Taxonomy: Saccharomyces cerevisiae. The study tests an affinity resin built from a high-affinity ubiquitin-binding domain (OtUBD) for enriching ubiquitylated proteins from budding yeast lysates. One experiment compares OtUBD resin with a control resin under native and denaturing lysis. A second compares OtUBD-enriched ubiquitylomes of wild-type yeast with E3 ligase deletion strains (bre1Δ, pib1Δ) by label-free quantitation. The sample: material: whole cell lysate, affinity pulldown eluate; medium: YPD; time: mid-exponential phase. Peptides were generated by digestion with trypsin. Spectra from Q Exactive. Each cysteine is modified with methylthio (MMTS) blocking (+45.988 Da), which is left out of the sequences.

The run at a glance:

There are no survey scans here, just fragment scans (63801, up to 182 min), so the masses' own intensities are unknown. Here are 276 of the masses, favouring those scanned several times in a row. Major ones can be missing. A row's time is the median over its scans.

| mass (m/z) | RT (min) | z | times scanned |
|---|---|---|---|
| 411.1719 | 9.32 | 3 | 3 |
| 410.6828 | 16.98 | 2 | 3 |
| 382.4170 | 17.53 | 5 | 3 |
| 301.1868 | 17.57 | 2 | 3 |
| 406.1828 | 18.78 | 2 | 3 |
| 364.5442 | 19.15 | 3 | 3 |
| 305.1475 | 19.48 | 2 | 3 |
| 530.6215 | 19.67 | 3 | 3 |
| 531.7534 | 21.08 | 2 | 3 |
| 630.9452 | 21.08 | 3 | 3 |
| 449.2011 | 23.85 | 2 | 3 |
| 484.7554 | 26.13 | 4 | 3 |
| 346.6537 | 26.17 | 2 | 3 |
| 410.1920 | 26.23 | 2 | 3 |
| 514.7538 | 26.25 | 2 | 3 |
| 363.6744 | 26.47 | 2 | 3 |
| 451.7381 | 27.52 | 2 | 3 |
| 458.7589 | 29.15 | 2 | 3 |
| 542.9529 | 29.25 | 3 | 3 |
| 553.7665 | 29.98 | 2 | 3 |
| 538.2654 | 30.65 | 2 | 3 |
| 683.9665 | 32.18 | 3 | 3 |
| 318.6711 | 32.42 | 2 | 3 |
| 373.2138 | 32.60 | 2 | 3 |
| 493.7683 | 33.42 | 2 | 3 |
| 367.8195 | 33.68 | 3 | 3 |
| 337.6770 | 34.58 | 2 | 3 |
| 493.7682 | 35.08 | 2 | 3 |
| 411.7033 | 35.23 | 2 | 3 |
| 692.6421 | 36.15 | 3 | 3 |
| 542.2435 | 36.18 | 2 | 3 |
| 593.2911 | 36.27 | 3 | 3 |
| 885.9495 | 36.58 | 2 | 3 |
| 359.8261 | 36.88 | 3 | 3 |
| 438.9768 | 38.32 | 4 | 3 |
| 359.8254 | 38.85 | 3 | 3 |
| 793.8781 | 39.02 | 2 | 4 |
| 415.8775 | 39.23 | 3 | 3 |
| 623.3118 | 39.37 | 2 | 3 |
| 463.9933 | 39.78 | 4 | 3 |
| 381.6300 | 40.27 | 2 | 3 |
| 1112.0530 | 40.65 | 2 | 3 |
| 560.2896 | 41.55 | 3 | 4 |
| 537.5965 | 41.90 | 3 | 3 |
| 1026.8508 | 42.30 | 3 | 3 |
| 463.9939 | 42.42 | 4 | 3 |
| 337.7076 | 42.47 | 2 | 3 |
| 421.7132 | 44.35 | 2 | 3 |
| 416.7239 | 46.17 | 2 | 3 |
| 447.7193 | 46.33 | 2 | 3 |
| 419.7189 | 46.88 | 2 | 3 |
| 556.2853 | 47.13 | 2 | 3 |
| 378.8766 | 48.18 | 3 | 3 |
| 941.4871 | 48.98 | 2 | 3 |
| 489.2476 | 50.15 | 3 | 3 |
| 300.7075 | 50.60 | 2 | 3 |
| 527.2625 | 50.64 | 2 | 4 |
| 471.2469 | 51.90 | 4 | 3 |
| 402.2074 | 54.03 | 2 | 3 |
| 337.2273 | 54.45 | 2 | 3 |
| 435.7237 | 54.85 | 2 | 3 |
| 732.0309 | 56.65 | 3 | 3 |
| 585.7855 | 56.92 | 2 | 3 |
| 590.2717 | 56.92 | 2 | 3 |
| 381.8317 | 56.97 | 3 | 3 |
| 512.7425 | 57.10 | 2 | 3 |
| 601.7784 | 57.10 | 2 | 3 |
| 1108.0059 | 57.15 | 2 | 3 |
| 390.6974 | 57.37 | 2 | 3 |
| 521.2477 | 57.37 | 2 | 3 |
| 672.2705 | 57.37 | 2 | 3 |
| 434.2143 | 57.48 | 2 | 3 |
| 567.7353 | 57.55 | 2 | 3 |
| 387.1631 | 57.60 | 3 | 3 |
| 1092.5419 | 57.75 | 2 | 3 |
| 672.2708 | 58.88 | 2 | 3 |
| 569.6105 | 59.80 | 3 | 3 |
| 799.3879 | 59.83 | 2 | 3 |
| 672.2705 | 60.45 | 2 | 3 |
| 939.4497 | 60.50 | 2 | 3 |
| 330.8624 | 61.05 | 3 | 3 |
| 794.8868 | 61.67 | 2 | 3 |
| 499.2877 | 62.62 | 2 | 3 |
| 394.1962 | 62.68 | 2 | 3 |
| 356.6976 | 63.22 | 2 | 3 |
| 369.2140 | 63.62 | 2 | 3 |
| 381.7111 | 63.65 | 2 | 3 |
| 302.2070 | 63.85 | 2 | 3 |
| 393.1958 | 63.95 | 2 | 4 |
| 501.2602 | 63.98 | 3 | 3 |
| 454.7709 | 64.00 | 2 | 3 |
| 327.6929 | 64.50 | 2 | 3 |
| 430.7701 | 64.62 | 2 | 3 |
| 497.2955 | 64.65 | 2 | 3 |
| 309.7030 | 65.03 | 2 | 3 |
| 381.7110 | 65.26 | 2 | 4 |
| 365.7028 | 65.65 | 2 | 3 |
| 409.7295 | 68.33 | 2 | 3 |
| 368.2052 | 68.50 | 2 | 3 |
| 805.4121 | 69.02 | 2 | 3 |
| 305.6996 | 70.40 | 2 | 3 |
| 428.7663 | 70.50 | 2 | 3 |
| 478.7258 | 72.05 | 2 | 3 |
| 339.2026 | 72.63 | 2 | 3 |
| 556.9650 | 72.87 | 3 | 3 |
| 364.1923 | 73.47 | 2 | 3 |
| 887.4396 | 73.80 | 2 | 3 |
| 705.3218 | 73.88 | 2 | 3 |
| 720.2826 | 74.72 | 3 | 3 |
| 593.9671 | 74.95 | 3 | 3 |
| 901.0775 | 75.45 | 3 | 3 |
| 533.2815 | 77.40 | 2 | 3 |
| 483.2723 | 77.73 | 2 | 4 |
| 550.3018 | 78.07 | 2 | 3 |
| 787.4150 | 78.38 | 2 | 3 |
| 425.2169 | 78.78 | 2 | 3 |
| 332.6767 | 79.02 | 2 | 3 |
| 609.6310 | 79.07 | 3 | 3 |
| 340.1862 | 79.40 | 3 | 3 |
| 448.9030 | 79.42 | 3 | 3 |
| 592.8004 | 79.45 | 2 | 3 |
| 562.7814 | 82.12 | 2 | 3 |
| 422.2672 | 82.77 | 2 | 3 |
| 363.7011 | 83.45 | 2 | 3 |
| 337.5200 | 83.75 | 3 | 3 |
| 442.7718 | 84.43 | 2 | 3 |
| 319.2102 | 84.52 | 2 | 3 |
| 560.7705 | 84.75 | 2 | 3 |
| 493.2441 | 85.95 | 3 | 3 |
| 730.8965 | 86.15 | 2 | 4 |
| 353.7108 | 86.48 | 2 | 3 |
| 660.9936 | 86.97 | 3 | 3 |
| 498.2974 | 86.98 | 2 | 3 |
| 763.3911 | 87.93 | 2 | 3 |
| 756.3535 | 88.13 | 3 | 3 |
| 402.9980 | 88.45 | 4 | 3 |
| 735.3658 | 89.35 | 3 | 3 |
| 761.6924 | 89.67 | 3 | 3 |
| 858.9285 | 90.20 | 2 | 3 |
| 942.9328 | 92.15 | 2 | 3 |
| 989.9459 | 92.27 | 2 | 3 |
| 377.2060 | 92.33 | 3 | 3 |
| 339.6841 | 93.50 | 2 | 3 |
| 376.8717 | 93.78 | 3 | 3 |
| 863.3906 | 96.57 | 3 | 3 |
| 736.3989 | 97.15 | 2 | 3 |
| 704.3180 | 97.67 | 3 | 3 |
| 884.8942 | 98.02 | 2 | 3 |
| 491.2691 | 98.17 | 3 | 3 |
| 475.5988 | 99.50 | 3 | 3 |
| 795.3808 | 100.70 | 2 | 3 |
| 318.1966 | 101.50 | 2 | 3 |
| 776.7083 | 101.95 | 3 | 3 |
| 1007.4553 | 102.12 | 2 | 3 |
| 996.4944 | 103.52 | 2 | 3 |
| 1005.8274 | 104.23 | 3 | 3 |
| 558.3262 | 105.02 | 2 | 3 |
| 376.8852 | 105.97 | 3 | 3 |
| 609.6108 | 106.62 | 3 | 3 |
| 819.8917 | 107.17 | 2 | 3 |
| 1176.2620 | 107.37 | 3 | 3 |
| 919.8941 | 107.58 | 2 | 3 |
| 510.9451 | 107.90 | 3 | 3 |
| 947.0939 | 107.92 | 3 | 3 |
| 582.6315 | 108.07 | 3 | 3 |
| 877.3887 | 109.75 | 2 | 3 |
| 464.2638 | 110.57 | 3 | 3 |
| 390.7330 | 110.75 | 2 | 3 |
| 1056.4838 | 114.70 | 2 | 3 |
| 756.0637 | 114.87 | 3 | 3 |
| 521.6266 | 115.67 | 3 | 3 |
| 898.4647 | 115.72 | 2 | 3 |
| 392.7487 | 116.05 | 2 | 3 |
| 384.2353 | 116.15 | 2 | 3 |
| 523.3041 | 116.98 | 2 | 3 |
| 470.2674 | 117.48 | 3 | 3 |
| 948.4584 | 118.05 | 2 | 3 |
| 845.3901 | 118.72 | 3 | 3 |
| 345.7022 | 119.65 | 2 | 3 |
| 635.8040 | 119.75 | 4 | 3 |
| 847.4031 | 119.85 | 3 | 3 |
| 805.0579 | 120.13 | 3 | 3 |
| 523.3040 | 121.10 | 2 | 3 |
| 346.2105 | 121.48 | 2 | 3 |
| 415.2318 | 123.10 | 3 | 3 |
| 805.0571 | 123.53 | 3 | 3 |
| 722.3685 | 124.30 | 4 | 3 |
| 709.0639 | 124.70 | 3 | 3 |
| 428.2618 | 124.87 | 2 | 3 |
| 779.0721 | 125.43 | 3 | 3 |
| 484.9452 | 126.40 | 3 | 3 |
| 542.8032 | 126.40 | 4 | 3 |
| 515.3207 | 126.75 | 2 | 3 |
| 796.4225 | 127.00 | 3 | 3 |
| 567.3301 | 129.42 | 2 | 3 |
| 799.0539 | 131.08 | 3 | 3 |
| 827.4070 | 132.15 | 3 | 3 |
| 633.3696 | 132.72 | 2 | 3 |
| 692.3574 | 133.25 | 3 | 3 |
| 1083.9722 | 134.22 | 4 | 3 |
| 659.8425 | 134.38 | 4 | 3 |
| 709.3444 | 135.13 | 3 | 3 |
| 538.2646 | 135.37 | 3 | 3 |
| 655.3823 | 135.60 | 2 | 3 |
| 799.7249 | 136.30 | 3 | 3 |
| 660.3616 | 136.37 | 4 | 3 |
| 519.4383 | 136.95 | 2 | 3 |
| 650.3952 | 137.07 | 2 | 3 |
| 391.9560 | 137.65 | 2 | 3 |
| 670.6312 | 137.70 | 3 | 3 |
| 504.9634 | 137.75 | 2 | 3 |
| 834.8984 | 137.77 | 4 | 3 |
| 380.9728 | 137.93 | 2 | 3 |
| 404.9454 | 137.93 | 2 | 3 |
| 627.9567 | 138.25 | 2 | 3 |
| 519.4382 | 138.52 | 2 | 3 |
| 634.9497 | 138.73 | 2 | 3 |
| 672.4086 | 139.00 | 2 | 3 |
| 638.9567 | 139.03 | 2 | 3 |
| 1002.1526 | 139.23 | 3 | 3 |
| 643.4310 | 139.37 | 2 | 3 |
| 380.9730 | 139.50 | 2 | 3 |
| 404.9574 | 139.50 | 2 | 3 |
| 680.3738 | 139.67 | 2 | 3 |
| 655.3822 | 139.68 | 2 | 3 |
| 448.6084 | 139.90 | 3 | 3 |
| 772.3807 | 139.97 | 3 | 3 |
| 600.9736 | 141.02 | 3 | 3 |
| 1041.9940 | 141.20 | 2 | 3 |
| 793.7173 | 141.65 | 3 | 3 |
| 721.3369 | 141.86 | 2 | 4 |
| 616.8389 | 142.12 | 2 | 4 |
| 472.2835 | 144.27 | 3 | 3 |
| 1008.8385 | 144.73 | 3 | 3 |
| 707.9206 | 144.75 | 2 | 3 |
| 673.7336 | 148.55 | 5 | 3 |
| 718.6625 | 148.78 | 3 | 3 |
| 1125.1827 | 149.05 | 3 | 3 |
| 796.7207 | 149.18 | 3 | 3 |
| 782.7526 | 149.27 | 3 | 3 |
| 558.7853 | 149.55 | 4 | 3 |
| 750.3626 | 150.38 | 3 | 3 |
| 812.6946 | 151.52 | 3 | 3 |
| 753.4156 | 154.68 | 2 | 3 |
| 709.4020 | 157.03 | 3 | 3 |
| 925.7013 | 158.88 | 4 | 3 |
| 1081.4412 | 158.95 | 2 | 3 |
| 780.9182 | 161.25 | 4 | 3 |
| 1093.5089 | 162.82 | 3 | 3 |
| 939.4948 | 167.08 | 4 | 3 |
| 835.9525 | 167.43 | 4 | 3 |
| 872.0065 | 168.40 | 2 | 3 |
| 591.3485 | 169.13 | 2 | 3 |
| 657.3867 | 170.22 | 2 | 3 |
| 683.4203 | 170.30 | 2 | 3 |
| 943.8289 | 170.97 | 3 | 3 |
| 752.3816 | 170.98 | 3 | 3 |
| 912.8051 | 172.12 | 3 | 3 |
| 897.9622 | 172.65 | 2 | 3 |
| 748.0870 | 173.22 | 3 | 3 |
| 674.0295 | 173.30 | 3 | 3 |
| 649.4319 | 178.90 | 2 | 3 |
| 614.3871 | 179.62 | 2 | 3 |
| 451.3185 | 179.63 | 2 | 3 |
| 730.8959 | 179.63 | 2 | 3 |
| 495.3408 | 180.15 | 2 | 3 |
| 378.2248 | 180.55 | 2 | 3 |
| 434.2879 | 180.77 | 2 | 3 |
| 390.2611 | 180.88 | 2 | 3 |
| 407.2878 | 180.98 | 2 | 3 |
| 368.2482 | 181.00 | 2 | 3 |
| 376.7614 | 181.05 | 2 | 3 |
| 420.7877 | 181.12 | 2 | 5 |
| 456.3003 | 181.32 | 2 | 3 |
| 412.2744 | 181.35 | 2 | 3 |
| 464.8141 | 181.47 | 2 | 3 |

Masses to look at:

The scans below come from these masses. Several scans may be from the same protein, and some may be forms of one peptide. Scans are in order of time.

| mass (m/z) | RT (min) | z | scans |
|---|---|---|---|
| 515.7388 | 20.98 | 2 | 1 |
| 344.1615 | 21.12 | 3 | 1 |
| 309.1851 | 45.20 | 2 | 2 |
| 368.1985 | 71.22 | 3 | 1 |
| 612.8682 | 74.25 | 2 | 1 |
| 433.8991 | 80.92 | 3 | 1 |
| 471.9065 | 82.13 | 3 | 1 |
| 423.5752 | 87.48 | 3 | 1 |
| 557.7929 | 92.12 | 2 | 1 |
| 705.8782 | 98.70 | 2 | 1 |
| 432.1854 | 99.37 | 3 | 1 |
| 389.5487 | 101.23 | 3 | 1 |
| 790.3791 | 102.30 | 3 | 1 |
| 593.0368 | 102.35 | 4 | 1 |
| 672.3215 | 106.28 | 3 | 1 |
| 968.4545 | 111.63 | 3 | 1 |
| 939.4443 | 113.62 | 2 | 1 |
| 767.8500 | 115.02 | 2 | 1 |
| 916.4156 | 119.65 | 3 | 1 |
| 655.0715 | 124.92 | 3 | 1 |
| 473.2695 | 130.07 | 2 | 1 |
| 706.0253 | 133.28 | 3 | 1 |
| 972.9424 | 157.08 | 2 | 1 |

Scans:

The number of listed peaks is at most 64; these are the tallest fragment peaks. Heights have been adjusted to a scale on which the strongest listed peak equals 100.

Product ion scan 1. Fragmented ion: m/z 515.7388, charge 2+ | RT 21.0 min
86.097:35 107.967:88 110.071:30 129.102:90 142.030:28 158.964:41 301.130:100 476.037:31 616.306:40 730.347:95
Sequences that fit:
#1 YHNPETNR (0.90)
Source protein: Glycerol-3-phosphate O-acyltransferase 1 (SCT1, P32784)
Peak labels: b2 301.130, y6 730.347, y5 616.306, immonium H 110.071

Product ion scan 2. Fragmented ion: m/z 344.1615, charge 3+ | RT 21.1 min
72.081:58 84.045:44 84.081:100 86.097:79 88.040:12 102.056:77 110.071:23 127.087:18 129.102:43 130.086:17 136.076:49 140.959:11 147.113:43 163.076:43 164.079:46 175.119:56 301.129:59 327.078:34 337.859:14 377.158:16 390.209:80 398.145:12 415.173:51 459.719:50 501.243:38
Sequences that fit:
#1 YHNPETNR (0.90)
Source protein: Glycerol-3-phosphate O-acyltransferase 1 (SCT1, P32784)
Peak labels: y3 390.209, immonium E 102.056, b2 301.129, y1 175.119, b3 415.173, immonium Y 136.076, immonium E-H2O 84.045, y4-H2O 501.243, immonium H 110.071, b3-NH3 398.145

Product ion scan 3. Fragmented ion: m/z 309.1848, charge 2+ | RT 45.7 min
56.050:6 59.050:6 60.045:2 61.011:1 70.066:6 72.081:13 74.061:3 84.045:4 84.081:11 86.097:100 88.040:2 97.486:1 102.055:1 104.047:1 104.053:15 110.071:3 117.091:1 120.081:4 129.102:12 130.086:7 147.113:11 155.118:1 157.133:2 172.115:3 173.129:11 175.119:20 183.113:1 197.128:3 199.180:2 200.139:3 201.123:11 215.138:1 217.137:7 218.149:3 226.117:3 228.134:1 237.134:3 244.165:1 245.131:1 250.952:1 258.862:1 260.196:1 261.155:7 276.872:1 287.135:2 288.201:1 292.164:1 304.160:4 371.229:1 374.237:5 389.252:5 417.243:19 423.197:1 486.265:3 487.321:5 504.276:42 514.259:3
Sequences that fit: unknown

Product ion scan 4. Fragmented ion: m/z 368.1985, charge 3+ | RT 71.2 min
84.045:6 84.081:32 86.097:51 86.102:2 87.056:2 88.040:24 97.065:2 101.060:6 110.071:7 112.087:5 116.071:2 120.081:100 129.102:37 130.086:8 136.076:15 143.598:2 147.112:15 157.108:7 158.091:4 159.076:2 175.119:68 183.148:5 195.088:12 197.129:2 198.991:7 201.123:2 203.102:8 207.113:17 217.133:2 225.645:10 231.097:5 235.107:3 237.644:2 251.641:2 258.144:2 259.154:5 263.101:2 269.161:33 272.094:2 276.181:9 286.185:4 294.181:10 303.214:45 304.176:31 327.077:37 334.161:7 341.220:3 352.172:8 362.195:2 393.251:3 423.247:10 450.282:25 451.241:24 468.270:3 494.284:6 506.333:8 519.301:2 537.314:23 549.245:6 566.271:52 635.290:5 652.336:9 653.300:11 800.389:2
Sequences that fit:
#1 RFFDSFKR (0.99)
Source protein: General amino acid permease AGP1 (AGP1, P25376)
Peak labels: immonium F 120.081, y1 175.119, b4 566.271, y2 303.214, y4++ 269.161, immonium K-NH3 84.081, b2 304.176, y3 450.282, b3 451.241, immonium D 88.040, y4 537.314, int SF-CO 207.113, b5 653.300, a3 423.247, y3++ 225.645, a2 276.181, y5 652.336, y1-H2O 157.108, b4-NH3 549.245, immonium R-NH3 112.087, b5-H2O 635.290, y1-NH3 158.091, y2-NH3 286.185, int SF 235.107, y4-H2O 519.301, precursor-H2O+++ 362.195, y3-NH3++ 217.133, y2-NH3++ 143.598, int FD 263.101

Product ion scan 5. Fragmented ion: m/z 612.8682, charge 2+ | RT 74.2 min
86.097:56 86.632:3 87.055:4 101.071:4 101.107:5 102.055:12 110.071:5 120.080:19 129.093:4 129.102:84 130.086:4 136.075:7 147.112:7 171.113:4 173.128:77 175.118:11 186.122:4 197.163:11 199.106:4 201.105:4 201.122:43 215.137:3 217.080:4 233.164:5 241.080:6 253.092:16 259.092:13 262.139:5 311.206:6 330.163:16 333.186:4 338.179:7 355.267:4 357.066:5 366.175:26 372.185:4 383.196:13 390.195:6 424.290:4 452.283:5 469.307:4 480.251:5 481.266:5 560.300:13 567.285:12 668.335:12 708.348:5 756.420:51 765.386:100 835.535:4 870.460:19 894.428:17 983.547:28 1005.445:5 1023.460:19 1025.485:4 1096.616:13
Sequences that fit:
#1 KLLNPVGLQDK (0.99)
Source protein: Phosphoacetylglucosamine mutase (PCM1, P38628)
Peak labels: y1-H2O 129.102, immonium L/I 86.097, y7 756.420, y9 983.547, y8 870.460, y10 1096.616, y5 560.300, y1 147.112, y3 390.195, a1 101.107, b4-NH3 452.283, y2 262.139, b8 835.535, b3 355.267, y1-NH3 130.086, b4 469.307, y3-H2O 372.185, immonium N 87.055, immonium Q 101.071

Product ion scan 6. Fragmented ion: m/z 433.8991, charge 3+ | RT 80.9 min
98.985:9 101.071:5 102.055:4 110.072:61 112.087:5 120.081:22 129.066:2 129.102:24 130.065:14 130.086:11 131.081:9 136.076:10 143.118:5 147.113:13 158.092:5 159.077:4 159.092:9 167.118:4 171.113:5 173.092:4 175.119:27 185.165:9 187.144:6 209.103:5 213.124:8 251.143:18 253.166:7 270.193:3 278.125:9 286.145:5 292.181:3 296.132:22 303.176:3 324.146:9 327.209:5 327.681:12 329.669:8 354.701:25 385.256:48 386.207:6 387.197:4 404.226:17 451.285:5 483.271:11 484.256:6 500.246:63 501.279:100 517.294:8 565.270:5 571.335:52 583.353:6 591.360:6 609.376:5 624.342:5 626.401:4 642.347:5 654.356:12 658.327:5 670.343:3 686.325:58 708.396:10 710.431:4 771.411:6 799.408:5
Sequences that fit:
#1 IRDDWIPTQR (0.99)
Source protein: Ribosome quality control complex subunit 1 (RQC1, Q05468)
Peak labels: y4 501.279, b4 500.246, b5 686.325, y1 175.119, y4++ 251.143, y3 404.226, y4-H2O 483.271, immonium W 159.092, b2-NH3 253.166, y4-NH3 484.256, a6 771.411, b6 799.408, immonium R-NH3 112.087, a5 658.327, immonium Q 101.071, y1-NH3 158.092, y3-NH3 387.197, y2 303.176, b2 270.193

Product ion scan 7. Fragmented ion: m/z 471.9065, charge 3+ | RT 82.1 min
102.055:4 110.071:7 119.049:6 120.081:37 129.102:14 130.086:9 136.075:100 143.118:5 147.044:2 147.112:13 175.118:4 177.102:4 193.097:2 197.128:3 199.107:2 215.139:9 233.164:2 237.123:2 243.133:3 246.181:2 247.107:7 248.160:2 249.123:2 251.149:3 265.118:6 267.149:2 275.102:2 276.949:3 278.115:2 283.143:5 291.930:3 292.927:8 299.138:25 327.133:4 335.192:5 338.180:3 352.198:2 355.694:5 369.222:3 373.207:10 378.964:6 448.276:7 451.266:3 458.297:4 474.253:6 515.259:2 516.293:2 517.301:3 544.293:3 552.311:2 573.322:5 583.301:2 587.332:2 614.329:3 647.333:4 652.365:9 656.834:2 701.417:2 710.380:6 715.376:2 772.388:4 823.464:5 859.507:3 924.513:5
Sequences that fit:
#1 YYYTLHVTPEK (0.99)
Source protein: S-adenosylmethionine decarboxylase proenzyme (SPE2, P21182)
Peak labels: immonium Y 136.075, a2 299.138, y1-H2O 129.102, y1 147.112, y3 373.207, y1-NH3 130.086, int TL 215.139, int YT-H2O 247.107, immonium H 110.071, y6 710.380, y4 474.253, int YT 265.118, y8 924.513, y5 573.322, y6++ 355.694, y7 823.464, immonium E 102.055, b2 327.133, y9++ 544.293, int LH 251.149, int TLHV 451.266, int TL-H2O 197.128, int HVT 338.180, int TLH 352.198, int YTLH 515.259, int YT-CO 237.123, int TP 199.107

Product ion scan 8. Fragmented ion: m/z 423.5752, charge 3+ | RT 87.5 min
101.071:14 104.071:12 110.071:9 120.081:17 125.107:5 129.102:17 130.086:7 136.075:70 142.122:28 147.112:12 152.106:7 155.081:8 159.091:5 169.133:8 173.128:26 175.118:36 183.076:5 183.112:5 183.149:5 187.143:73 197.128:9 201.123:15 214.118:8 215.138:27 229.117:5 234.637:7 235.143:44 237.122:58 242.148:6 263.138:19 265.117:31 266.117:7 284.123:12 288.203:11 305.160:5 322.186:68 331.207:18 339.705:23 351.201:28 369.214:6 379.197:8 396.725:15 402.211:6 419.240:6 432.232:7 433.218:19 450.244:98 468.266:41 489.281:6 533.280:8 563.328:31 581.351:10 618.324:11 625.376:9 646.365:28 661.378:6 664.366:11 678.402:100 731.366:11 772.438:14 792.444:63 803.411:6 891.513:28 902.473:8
Sequences that fit:
#1 ITYVNPLHGVR (0.99)
Source protein: Histone-lysine N-methyltransferase SET5 (SET5, P38890)
Peak labels: y6 678.402, a2 187.143, immonium Y 136.075, y7 792.444, int TY-CO 237.122, int YV-CO 235.143, y4 468.266, y1 175.118, int TY 265.117, y8 891.513, b2 215.138, y6++ 339.705, int YV 263.138, y3 331.207, y7++ 396.725, y5 581.351, b2-H2O 197.128, immonium H 110.071, int VN 214.118, y4++ 234.637, y6-NH3 661.378

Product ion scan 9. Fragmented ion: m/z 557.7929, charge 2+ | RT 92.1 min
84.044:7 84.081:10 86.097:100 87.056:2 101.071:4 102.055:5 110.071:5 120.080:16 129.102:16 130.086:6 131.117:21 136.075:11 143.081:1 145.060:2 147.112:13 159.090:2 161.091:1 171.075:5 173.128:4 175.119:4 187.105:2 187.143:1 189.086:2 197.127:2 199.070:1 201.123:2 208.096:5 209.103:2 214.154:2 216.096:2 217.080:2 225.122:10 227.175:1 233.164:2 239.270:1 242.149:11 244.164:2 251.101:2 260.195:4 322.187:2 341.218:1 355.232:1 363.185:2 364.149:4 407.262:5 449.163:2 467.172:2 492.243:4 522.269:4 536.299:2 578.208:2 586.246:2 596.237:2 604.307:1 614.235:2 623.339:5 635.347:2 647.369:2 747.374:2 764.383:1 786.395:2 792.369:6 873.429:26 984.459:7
Sequences that fit:
#1 LQSYSEFIK (0.99)
Source protein: Mitochondrial oxaloacetate transport protein (OAC1, P32332)
Peak labels: immonium L/I 86.097, y7 873.429, y1-H2O 129.102, immonium F 120.080, y1 147.112, immonium Y 136.075, b2 242.149, immonium K-NH3 84.081, b2-NH3 225.122, immonium E-H2O 84.044, y8-NH3 984.459, y1-NH3 130.086, y5 623.339, y3 407.262, immonium E 102.055, y2 260.195, immonium Q 101.071, b4 492.243, int SEF 364.149, int QS 216.096, int SYSE 467.172, int SY 251.101, y6 786.395, int SE 217.080, a2 214.154, y4 536.299, int SE-CO 189.086, int SE-H2O 199.070

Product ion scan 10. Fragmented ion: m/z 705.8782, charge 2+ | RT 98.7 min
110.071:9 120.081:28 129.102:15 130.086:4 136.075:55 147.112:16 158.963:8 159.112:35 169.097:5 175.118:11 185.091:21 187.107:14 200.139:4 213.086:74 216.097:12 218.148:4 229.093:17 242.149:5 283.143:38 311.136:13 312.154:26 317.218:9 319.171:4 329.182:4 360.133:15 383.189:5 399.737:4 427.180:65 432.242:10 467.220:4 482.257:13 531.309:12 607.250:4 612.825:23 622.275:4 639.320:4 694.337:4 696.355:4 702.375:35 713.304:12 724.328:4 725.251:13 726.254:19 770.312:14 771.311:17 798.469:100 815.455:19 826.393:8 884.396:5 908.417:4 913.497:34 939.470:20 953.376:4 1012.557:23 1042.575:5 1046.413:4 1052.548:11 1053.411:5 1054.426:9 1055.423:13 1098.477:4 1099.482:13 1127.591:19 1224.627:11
Sequences that fit:
#1 SVPDVDPAVVDVAK (0.99)
Source protein: Trehalose synthase complex regulatory subunit TPS3 (TPS3, P38426)
Peak labels: y8 798.469, int PDVD 427.180, a2 159.112, y9 913.497, int VPD 312.154, y10 1012.557, y12++ 612.825, y11 1127.591, y1 147.112, y1-H2O 129.102, b2 187.107, int PAVVD 482.257, y5 531.309, y12 1224.627, y4 432.242, y3 317.218, int VDPA 383.189, b2-H2O 169.097, y2 218.148, y1-NH3 130.086, y8++ 399.737, y2-H2O 200.139

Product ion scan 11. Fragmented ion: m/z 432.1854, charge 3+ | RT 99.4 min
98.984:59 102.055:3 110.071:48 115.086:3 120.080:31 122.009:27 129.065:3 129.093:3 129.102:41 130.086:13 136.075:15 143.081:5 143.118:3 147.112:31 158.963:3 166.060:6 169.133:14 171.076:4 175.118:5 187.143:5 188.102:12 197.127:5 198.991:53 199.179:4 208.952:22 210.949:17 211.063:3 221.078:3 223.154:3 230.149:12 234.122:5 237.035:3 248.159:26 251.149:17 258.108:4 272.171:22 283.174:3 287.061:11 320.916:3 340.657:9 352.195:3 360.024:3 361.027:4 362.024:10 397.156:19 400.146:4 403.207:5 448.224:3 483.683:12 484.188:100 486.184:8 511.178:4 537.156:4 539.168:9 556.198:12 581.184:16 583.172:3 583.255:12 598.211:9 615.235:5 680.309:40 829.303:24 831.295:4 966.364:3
Sequences that fit:
#1 NTLHCPVSCTK (0.99)
Source protein: Phosphoacetylglucosamine mutase (PCM1, P38628)
Peak labels: y4 484.188, immonium H 110.071, y1-H2O 129.102, y6 680.309, y1 147.112, y2 248.159, y7 829.303, y3 397.156, int LH 251.149, int PV-CO 169.133, y1-NH3 130.086, y5 583.255, a2 188.102, y2-H2O 230.149, y8++ 483.683, int HC 287.061, y6++ 340.657, b5-NH3 598.211, int PV 197.127, b5 615.235, int LHC 400.146, y8 966.364, int TLH 352.195, int LH-CO 223.154, b4-H2O 448.224, int SC 237.035

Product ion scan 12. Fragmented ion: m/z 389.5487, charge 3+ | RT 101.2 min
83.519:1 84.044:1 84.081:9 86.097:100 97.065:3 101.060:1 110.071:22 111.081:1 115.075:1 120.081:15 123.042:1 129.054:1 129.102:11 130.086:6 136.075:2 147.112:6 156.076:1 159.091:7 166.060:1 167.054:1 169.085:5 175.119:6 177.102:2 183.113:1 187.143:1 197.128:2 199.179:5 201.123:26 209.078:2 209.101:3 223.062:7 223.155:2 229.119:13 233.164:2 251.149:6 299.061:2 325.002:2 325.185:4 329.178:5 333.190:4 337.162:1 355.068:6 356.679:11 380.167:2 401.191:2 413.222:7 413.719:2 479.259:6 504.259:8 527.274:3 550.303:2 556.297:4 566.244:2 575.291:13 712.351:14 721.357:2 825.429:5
Sequences that fit:
#1 IDILHAGNWK (0.99)
Source protein: Histone-lysine N-methyltransferase SET5 (SET5, P38890)
Peak labels: immonium L/I 86.097, a2 201.123, immonium H 110.071, y6 712.351, b2 229.119, y5 575.291, y6++ 356.679, y1-H2O 129.102, immonium K-NH3 84.081, y4 504.259, immonium W 159.091, y7++ 413.222, y1 147.112, y1-NH3 130.086, int LH 251.149, int DILH 479.259, y7 825.429, y2 333.190, y9++ 527.274, int HA 209.101, int LH-CO 223.155, int HAGN 380.167

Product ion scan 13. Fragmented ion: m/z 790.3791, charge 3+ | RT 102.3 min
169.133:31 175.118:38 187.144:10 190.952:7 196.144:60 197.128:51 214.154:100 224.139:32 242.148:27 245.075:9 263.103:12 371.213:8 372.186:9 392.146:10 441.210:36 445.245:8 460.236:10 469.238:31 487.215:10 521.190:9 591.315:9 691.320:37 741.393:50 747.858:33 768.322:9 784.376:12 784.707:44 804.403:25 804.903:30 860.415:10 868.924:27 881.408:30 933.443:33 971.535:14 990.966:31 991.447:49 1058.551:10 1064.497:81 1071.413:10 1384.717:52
Sequences that fit:
#1 QIFDEELIKQEDEEYRER (0.99)
Source protein: General amino acid permease AGP1 (AGP1, P25376)
Peak labels: a2 214.154, y16++ 1064.497, precursor-NH3+++ 784.707, y1 175.118, y10++ 691.320, y6++ 441.210, y14++ 933.443, y11++ 747.858, b2-H2O 224.139, y15++ 990.966, y12++ isotope 804.903, y6 881.408, y13++ 868.924, b2 242.148, y12++ 804.403, int FD 263.103, precursor-H2O+++ 784.376, b4-NH3 487.215, int FDE 392.146, y13-NH3++ 860.415, int DE 245.075, int FDEE 521.190, b3-NH3 372.186, b3-H2O 371.213

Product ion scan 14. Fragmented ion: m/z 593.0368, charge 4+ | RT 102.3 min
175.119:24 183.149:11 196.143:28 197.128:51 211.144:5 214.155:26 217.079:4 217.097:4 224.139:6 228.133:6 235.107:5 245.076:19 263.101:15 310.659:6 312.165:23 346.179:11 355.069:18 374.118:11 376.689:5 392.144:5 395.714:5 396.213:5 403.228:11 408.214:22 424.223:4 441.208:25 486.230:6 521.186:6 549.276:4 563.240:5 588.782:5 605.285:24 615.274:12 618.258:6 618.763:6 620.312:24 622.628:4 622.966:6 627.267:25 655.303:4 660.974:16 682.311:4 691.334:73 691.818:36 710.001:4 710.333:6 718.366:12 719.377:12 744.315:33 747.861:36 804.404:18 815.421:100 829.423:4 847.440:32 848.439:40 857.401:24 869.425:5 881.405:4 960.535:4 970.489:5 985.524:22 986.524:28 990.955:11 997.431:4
The same neutral mass as scan 13, in a different charge state and at about the same time. The peaks in common include that scan's y1, y6, y6++, y10++, y11++, y12++ and y15++.
Sequences that fit:
#1 QIFDEELIKQEDEEYRER (0.99)
Source protein: General amino acid permease AGP1 (AGP1, P25376)
Peak labels: y10++ 691.334, y11++ 747.861, b6-H2O 744.315, a2 214.155, y6++ 441.208, y9++ 627.267, y1 175.119, b7-H2O 857.401, y4++ 312.165, y12++ 804.404, y15+++ 660.974, b5-H2O 615.274, int DEE 374.118, y15++ 990.955, b2-H2O 224.139, b4-H2O 486.230, y16+++ isotope 710.333, y9-NH3++ 618.763, int FDEE 521.186, y14+++ isotope 622.966, y9-H2O++ 618.258, b8-H2O 970.489, y8++ 563.240, int FDE 392.144, precursor-NH3++++ 588.782, y5++ 376.689, y6 881.405, y16+++ 710.001, y10-H2O++ 682.311, y14+++ 622.628

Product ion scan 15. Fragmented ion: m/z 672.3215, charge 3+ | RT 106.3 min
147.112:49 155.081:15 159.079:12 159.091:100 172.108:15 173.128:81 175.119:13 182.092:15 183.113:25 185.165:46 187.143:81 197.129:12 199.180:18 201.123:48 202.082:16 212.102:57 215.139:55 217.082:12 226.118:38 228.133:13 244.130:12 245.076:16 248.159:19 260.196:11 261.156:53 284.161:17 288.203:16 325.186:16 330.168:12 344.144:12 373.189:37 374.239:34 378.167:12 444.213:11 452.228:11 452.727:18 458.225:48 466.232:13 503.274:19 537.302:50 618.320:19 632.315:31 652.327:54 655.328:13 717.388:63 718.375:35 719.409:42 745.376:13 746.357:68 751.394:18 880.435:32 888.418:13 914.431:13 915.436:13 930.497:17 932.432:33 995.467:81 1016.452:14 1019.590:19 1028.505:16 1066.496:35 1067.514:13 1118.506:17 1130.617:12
Sequences that fit:
#1 QAAIHQNWADEVDYLNK (0.90)
Source protein: S-adenosylmethionine decarboxylase proenzyme (SPE2, P21182)
Peak labels: immonium W 159.091, y8 995.467, b7-NH3 746.357, y5 652.327, y2 261.156, y4 537.302, y1 147.112, b7-H2O++ 373.189, y9 1066.496, y3 374.239, b8-NH3 932.432, y7 880.435, b6-NH3 632.315, b5-H2O 503.274, y6 751.394, b10-NH3 1118.506, int DE 245.076, b2-H2O 182.092, a2 172.108, int LN 228.133, b8-H2O++ 466.232, b7-H2O 745.376, int DEV 344.144, int DE-CO 217.082, y2-NH3 244.130, int VDY 378.167

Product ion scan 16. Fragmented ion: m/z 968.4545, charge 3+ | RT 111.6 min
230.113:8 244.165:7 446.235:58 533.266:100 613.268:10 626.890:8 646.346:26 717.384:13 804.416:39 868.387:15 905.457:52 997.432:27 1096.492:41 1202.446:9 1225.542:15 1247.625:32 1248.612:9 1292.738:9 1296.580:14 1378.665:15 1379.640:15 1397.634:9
Sequences that fit:
#1 RADQGPQDEVEATQMNDLTSAISPSSR (0.99)
Source protein: General amino acid permease AGP1 (AGP1, P25376)
Peak labels: y5 533.266, y4 446.235, y9 905.457, b10 1096.492, y8 804.416, y12 1247.625, b9 997.432, y6 646.346, b13-H2O 1379.640, b11 1225.542, b8 868.387, y13 1378.665, b12 1296.580, y7 717.384, b11++ 613.268, b13 1397.634, int TQ 230.113

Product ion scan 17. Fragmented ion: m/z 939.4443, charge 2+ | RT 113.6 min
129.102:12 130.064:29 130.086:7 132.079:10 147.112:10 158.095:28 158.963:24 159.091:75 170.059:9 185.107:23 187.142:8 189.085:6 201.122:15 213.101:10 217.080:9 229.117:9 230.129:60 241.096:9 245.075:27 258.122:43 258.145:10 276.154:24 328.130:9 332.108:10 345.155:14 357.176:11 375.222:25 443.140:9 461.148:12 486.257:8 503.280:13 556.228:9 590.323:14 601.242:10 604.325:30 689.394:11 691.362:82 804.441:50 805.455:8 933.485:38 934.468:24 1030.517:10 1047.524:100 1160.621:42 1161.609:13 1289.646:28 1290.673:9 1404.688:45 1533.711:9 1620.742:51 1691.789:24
Sequences that fit:
#1 WASEDEINELSTQVEK (0.99)
Source protein: Protein DOA1 (DOA1, P36037)
Peak labels: y9 1047.524, y6 691.362, immonium W 159.091, a2 230.129, y14 1620.742, y7 804.441, y12 1404.688, b2 258.122, y10 1160.621, y8 933.485, y5 604.325, y11 1289.646, int ED 245.075, y3 375.222, y2 276.154, y15 1691.789, int LS 201.122, b3 345.155, y4 503.280, int SEDE 461.148, y1-H2O 129.102, int EIN 357.176, y1 147.112, y2-H2O 258.145, int SED 332.108, y13 1533.711, int SE 217.080, int VE 229.117, y4-NH3 486.257, y1-NH3 130.086, int ST 189.085

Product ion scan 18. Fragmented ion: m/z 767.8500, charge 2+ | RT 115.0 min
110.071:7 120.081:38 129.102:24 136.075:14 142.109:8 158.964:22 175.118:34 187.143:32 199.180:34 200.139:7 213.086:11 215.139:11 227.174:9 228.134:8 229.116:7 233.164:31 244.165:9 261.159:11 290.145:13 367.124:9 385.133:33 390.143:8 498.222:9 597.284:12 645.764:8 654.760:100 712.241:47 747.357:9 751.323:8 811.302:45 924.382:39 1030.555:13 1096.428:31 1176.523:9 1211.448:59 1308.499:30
Sequences that fit:
#1 LLPN(+0.98)GDIVSCGEDR (0.90)
Source protein: Protein DOA1 (DOA1, P36037)
Peak labels: y12++ 654.760, y11 1211.448, y6 712.241, y7 811.302, y8 924.382, y1 175.118, a2 199.180, int PN(+0.98)GD 385.133, y10 1096.428, y12 1308.499, y2 290.145, int PN(+0.98)GDIV 597.284, int PN(+0.98) 213.086, b2 227.174, y12-H2O++ 645.764, int DI 229.116

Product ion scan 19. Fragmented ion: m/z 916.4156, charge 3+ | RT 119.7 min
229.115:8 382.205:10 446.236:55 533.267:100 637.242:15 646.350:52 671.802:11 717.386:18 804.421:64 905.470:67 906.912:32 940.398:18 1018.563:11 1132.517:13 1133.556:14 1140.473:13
Relative to scan 16, the neutral mass is about 156.12 Da lighter. The peaks in common include scan 16's y4, y5, y6, y7, y8 and y9. Moved by the same mass: that scan's b12 to 1140.473 (b11 here).
Sequences that fit:
#1 ADQGPQDEVEATQMNDLTSAISPSSR (0.90)
Source protein: General amino acid permease AGP1 (AGP1, P25376)
Peak labels: y5 533.267, y9 905.470, y8 804.421, y4 446.236, y6 646.350, b9 940.398, y7 717.386, b11 1140.473, y10 1018.563

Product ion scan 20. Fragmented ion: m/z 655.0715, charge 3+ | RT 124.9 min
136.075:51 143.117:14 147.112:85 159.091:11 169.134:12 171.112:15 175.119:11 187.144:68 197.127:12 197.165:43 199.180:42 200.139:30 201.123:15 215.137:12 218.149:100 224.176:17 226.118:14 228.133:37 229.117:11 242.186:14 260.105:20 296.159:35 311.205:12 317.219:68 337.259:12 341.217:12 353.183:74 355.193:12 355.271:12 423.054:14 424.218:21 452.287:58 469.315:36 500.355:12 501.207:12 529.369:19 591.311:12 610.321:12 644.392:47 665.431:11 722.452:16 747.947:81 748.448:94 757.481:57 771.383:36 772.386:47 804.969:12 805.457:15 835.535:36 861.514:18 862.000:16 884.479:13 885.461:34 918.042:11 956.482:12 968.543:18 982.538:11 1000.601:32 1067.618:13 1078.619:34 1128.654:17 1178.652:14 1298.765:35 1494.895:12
Compared with scan 5, the neutral mass is about 738.47 Da heavier. Shared peaks include scan 5's b3, b4, b8 and y1. Shifted by that mass: that scan's y2 to 1000.601 (y9 here), y3 to 1128.654 (y10 here), y5 to 1298.765 (y12 here), y7 to 1494.895 (y14 here).
Sequences that fit:
#1 KLLNPVGLQDKIDLVVAK (0.99)
Source protein: Phosphoacetylglucosamine mutase (PCM1, P38628)
Peak labels: y2 218.149, y14++ isotope 748.448, y1 147.112, y14++ 747.947, y3 317.219, b4-NH3 452.287, y7 757.481, y6 644.392, int LN 228.133, b4 469.315, b8 835.535, y12 1298.765, b10 1078.619, y9 1000.601, y2-H2O 200.139, y5 529.369, y16++ 861.514, y10 1128.654, b2-H2O 224.176, b7 722.452, y2-NH3 201.123, int GL 171.112, int GL-CO 143.117, b2 242.186, b3-H2O++ 169.134, b3-H2O 337.259, y14 1494.895, int LLN 341.217, int PV 197.127, int PVGLQD 610.321, b3 355.271, y15++ 804.969, b6 665.431, y17++ 918.042, int ID 229.117

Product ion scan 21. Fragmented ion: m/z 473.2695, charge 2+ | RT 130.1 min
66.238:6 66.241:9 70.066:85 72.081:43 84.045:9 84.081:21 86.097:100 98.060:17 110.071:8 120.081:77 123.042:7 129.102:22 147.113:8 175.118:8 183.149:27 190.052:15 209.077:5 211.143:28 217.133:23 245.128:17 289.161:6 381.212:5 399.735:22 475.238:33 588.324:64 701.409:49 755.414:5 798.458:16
Sequences that fit:
#1 FPLLWNR (0.99)
Source protein: Ribosome quality control complex subunit 1 (RQC1, Q05468)
Peak labels: immonium L/I 86.097, immonium P 70.066, immonium F 120.081, y4 588.324, y5 701.409, y3 475.238, int PL 211.143, int PL-CO 183.149, a2 217.133, y6++ 399.735, b2 245.128, y6 798.458, y1 175.118, y2 289.161

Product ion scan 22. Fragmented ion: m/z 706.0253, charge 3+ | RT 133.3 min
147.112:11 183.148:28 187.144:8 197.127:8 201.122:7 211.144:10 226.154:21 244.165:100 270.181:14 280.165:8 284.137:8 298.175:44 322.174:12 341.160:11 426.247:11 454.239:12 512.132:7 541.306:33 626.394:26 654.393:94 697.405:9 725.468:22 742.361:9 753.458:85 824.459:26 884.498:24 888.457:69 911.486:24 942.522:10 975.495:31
Sequences that fit:
#1 RLDGVIVMSGDM(+15.99)EPWGIPK (0.85)
#2 none of these (0.15)
Source protein: Uncharacterized oxidoreductase YNL181W (PBR1, P53878)
Peak labels: y2 244.165, b6 654.393, b7 753.458, b5 541.306, int IP-CO 183.148, a6 626.394, b8 884.498, a7 725.468, y2-H2O 226.154, int GVI 270.181, y1 147.112, int PWG 341.160, int IP 211.144, y6 697.405, int PW 284.137

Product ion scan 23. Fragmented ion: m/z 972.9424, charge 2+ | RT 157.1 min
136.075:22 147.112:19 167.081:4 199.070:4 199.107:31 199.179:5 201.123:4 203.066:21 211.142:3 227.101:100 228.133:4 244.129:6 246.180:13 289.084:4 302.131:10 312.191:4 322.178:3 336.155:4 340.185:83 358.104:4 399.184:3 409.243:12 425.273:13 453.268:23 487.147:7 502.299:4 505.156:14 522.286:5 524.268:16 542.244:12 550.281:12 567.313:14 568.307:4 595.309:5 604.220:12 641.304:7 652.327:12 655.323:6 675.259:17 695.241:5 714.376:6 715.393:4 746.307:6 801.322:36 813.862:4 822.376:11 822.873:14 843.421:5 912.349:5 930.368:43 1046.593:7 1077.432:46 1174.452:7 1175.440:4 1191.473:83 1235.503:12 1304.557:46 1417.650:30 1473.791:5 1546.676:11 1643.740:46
Sequences that fit:
#1 SDVPELLNFECGADYVK (0.99)
Source protein: Phosphoacetylglucosamine mutase (PCM1, P38628)
Peak labels: int PE 227.101, int PEL 340.185, y10 1191.473, y11 1304.557, y9 1077.432, y14 1643.740, y8 930.368, y7 801.322, int PE-CO 199.107, y12 1417.650, int PELL 453.268, immonium Y 136.075, b2 203.066, y1 147.112, y4 524.268, y14++ isotope 822.873, int PELLN 567.313, y2 246.180, y6 652.327, y3 409.243, y13 1546.676, y14++ 822.376, b3 302.131, b6 641.304, y10-NH3 1174.452, int PELLNF 714.376, y8-H2O 912.349, y5 595.309, int LN 228.133, y14-NH3++ 813.862, b4 399.184

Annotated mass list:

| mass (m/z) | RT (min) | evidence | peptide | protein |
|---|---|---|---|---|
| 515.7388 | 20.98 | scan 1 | YHNPETNR | SCT1 |
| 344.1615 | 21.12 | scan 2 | YHNPETNR | SCT1 |
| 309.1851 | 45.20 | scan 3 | not assigned | - |
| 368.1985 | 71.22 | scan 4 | RFFDSFKR | AGP1 |
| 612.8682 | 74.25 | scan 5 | KLLNPVGLQDK | PCM1 |
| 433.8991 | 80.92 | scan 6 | IRDDWIPTQR | RQC1 |
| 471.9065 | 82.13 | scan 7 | YYYTLHVTPEK | SPE2 |
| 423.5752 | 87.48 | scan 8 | ITYVNPLHGVR | SET5 |
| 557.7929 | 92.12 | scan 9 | LQSYSEFIK | OAC1 |
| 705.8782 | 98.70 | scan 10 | SVPDVDPAVVDVAK | TPS3 |
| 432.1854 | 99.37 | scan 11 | NTLHCPVSCTK | PCM1 |
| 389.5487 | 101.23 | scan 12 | IDILHAGNWK | SET5 |
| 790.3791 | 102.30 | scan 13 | QIFDEELIKQEDEEYRER | AGP1 |
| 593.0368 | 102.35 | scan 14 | QIFDEELIKQEDEEYRER | AGP1 |
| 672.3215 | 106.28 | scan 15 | QAAIHQNWADEVDYLNK | SPE2 |
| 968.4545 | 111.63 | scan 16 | RADQGPQDEVEATQMNDLTSAISPSSR | AGP1 |
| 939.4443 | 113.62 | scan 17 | WASEDEINELSTQVEK | DOA1 |
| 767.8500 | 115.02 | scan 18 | LLPN(+0.98)GDIVSCGEDR | DOA1 |
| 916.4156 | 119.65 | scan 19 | ADQGPQDEVEATQMNDLTSAISPSSR | AGP1 |
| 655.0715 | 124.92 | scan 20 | KLLNPVGLQDKIDLVVAK | PCM1 |
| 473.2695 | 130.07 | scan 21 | FPLLWNR | RQC1 |
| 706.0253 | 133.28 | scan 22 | RLDGVIVMSGDM(+15.99)EPWGIPK | PBR1 |
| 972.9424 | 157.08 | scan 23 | SDVPELLNFECGADYVK | PCM1 |

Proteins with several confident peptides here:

- Scans 4, 13, 14, 16 and 19: 4 peptides of General amino acid permease AGP1 (AGP1, P25376). These scans cover residues 58-91 and 601-618 of its 633 residues.
- Scans 5, 11, 20 and 23: 4 peptides of Phosphoacetylglucosamine mutase (PCM1, P38628). These scans cover residues 260-276, 364-374 and 496-513 of its 557 residues.
- Scans 6 and 21: 2 peptides of Ribosome quality control complex subunit 1 (RQC1, Q05468). These scans cover residues 275-284 and 571-577 of its 723 residues.
- Scans 7 and 15: 2 peptides of S-adenosylmethionine decarboxylase proenzyme (SPE2, P21182). These scans cover residues 152-168 and 296-306 of its 396 residues.
- Scans 8 and 12: 2 peptides of Histone-lysine N-methyltransferase SET5 (SET5, P38890). These scans cover residues 218-227 and 400-410 of its 526 residues.
- Scans 17 and 18: 2 peptides of Protein DOA1 (DOA1, P36037). These scans cover residues 228-241 and 294-309 of its 715 residues.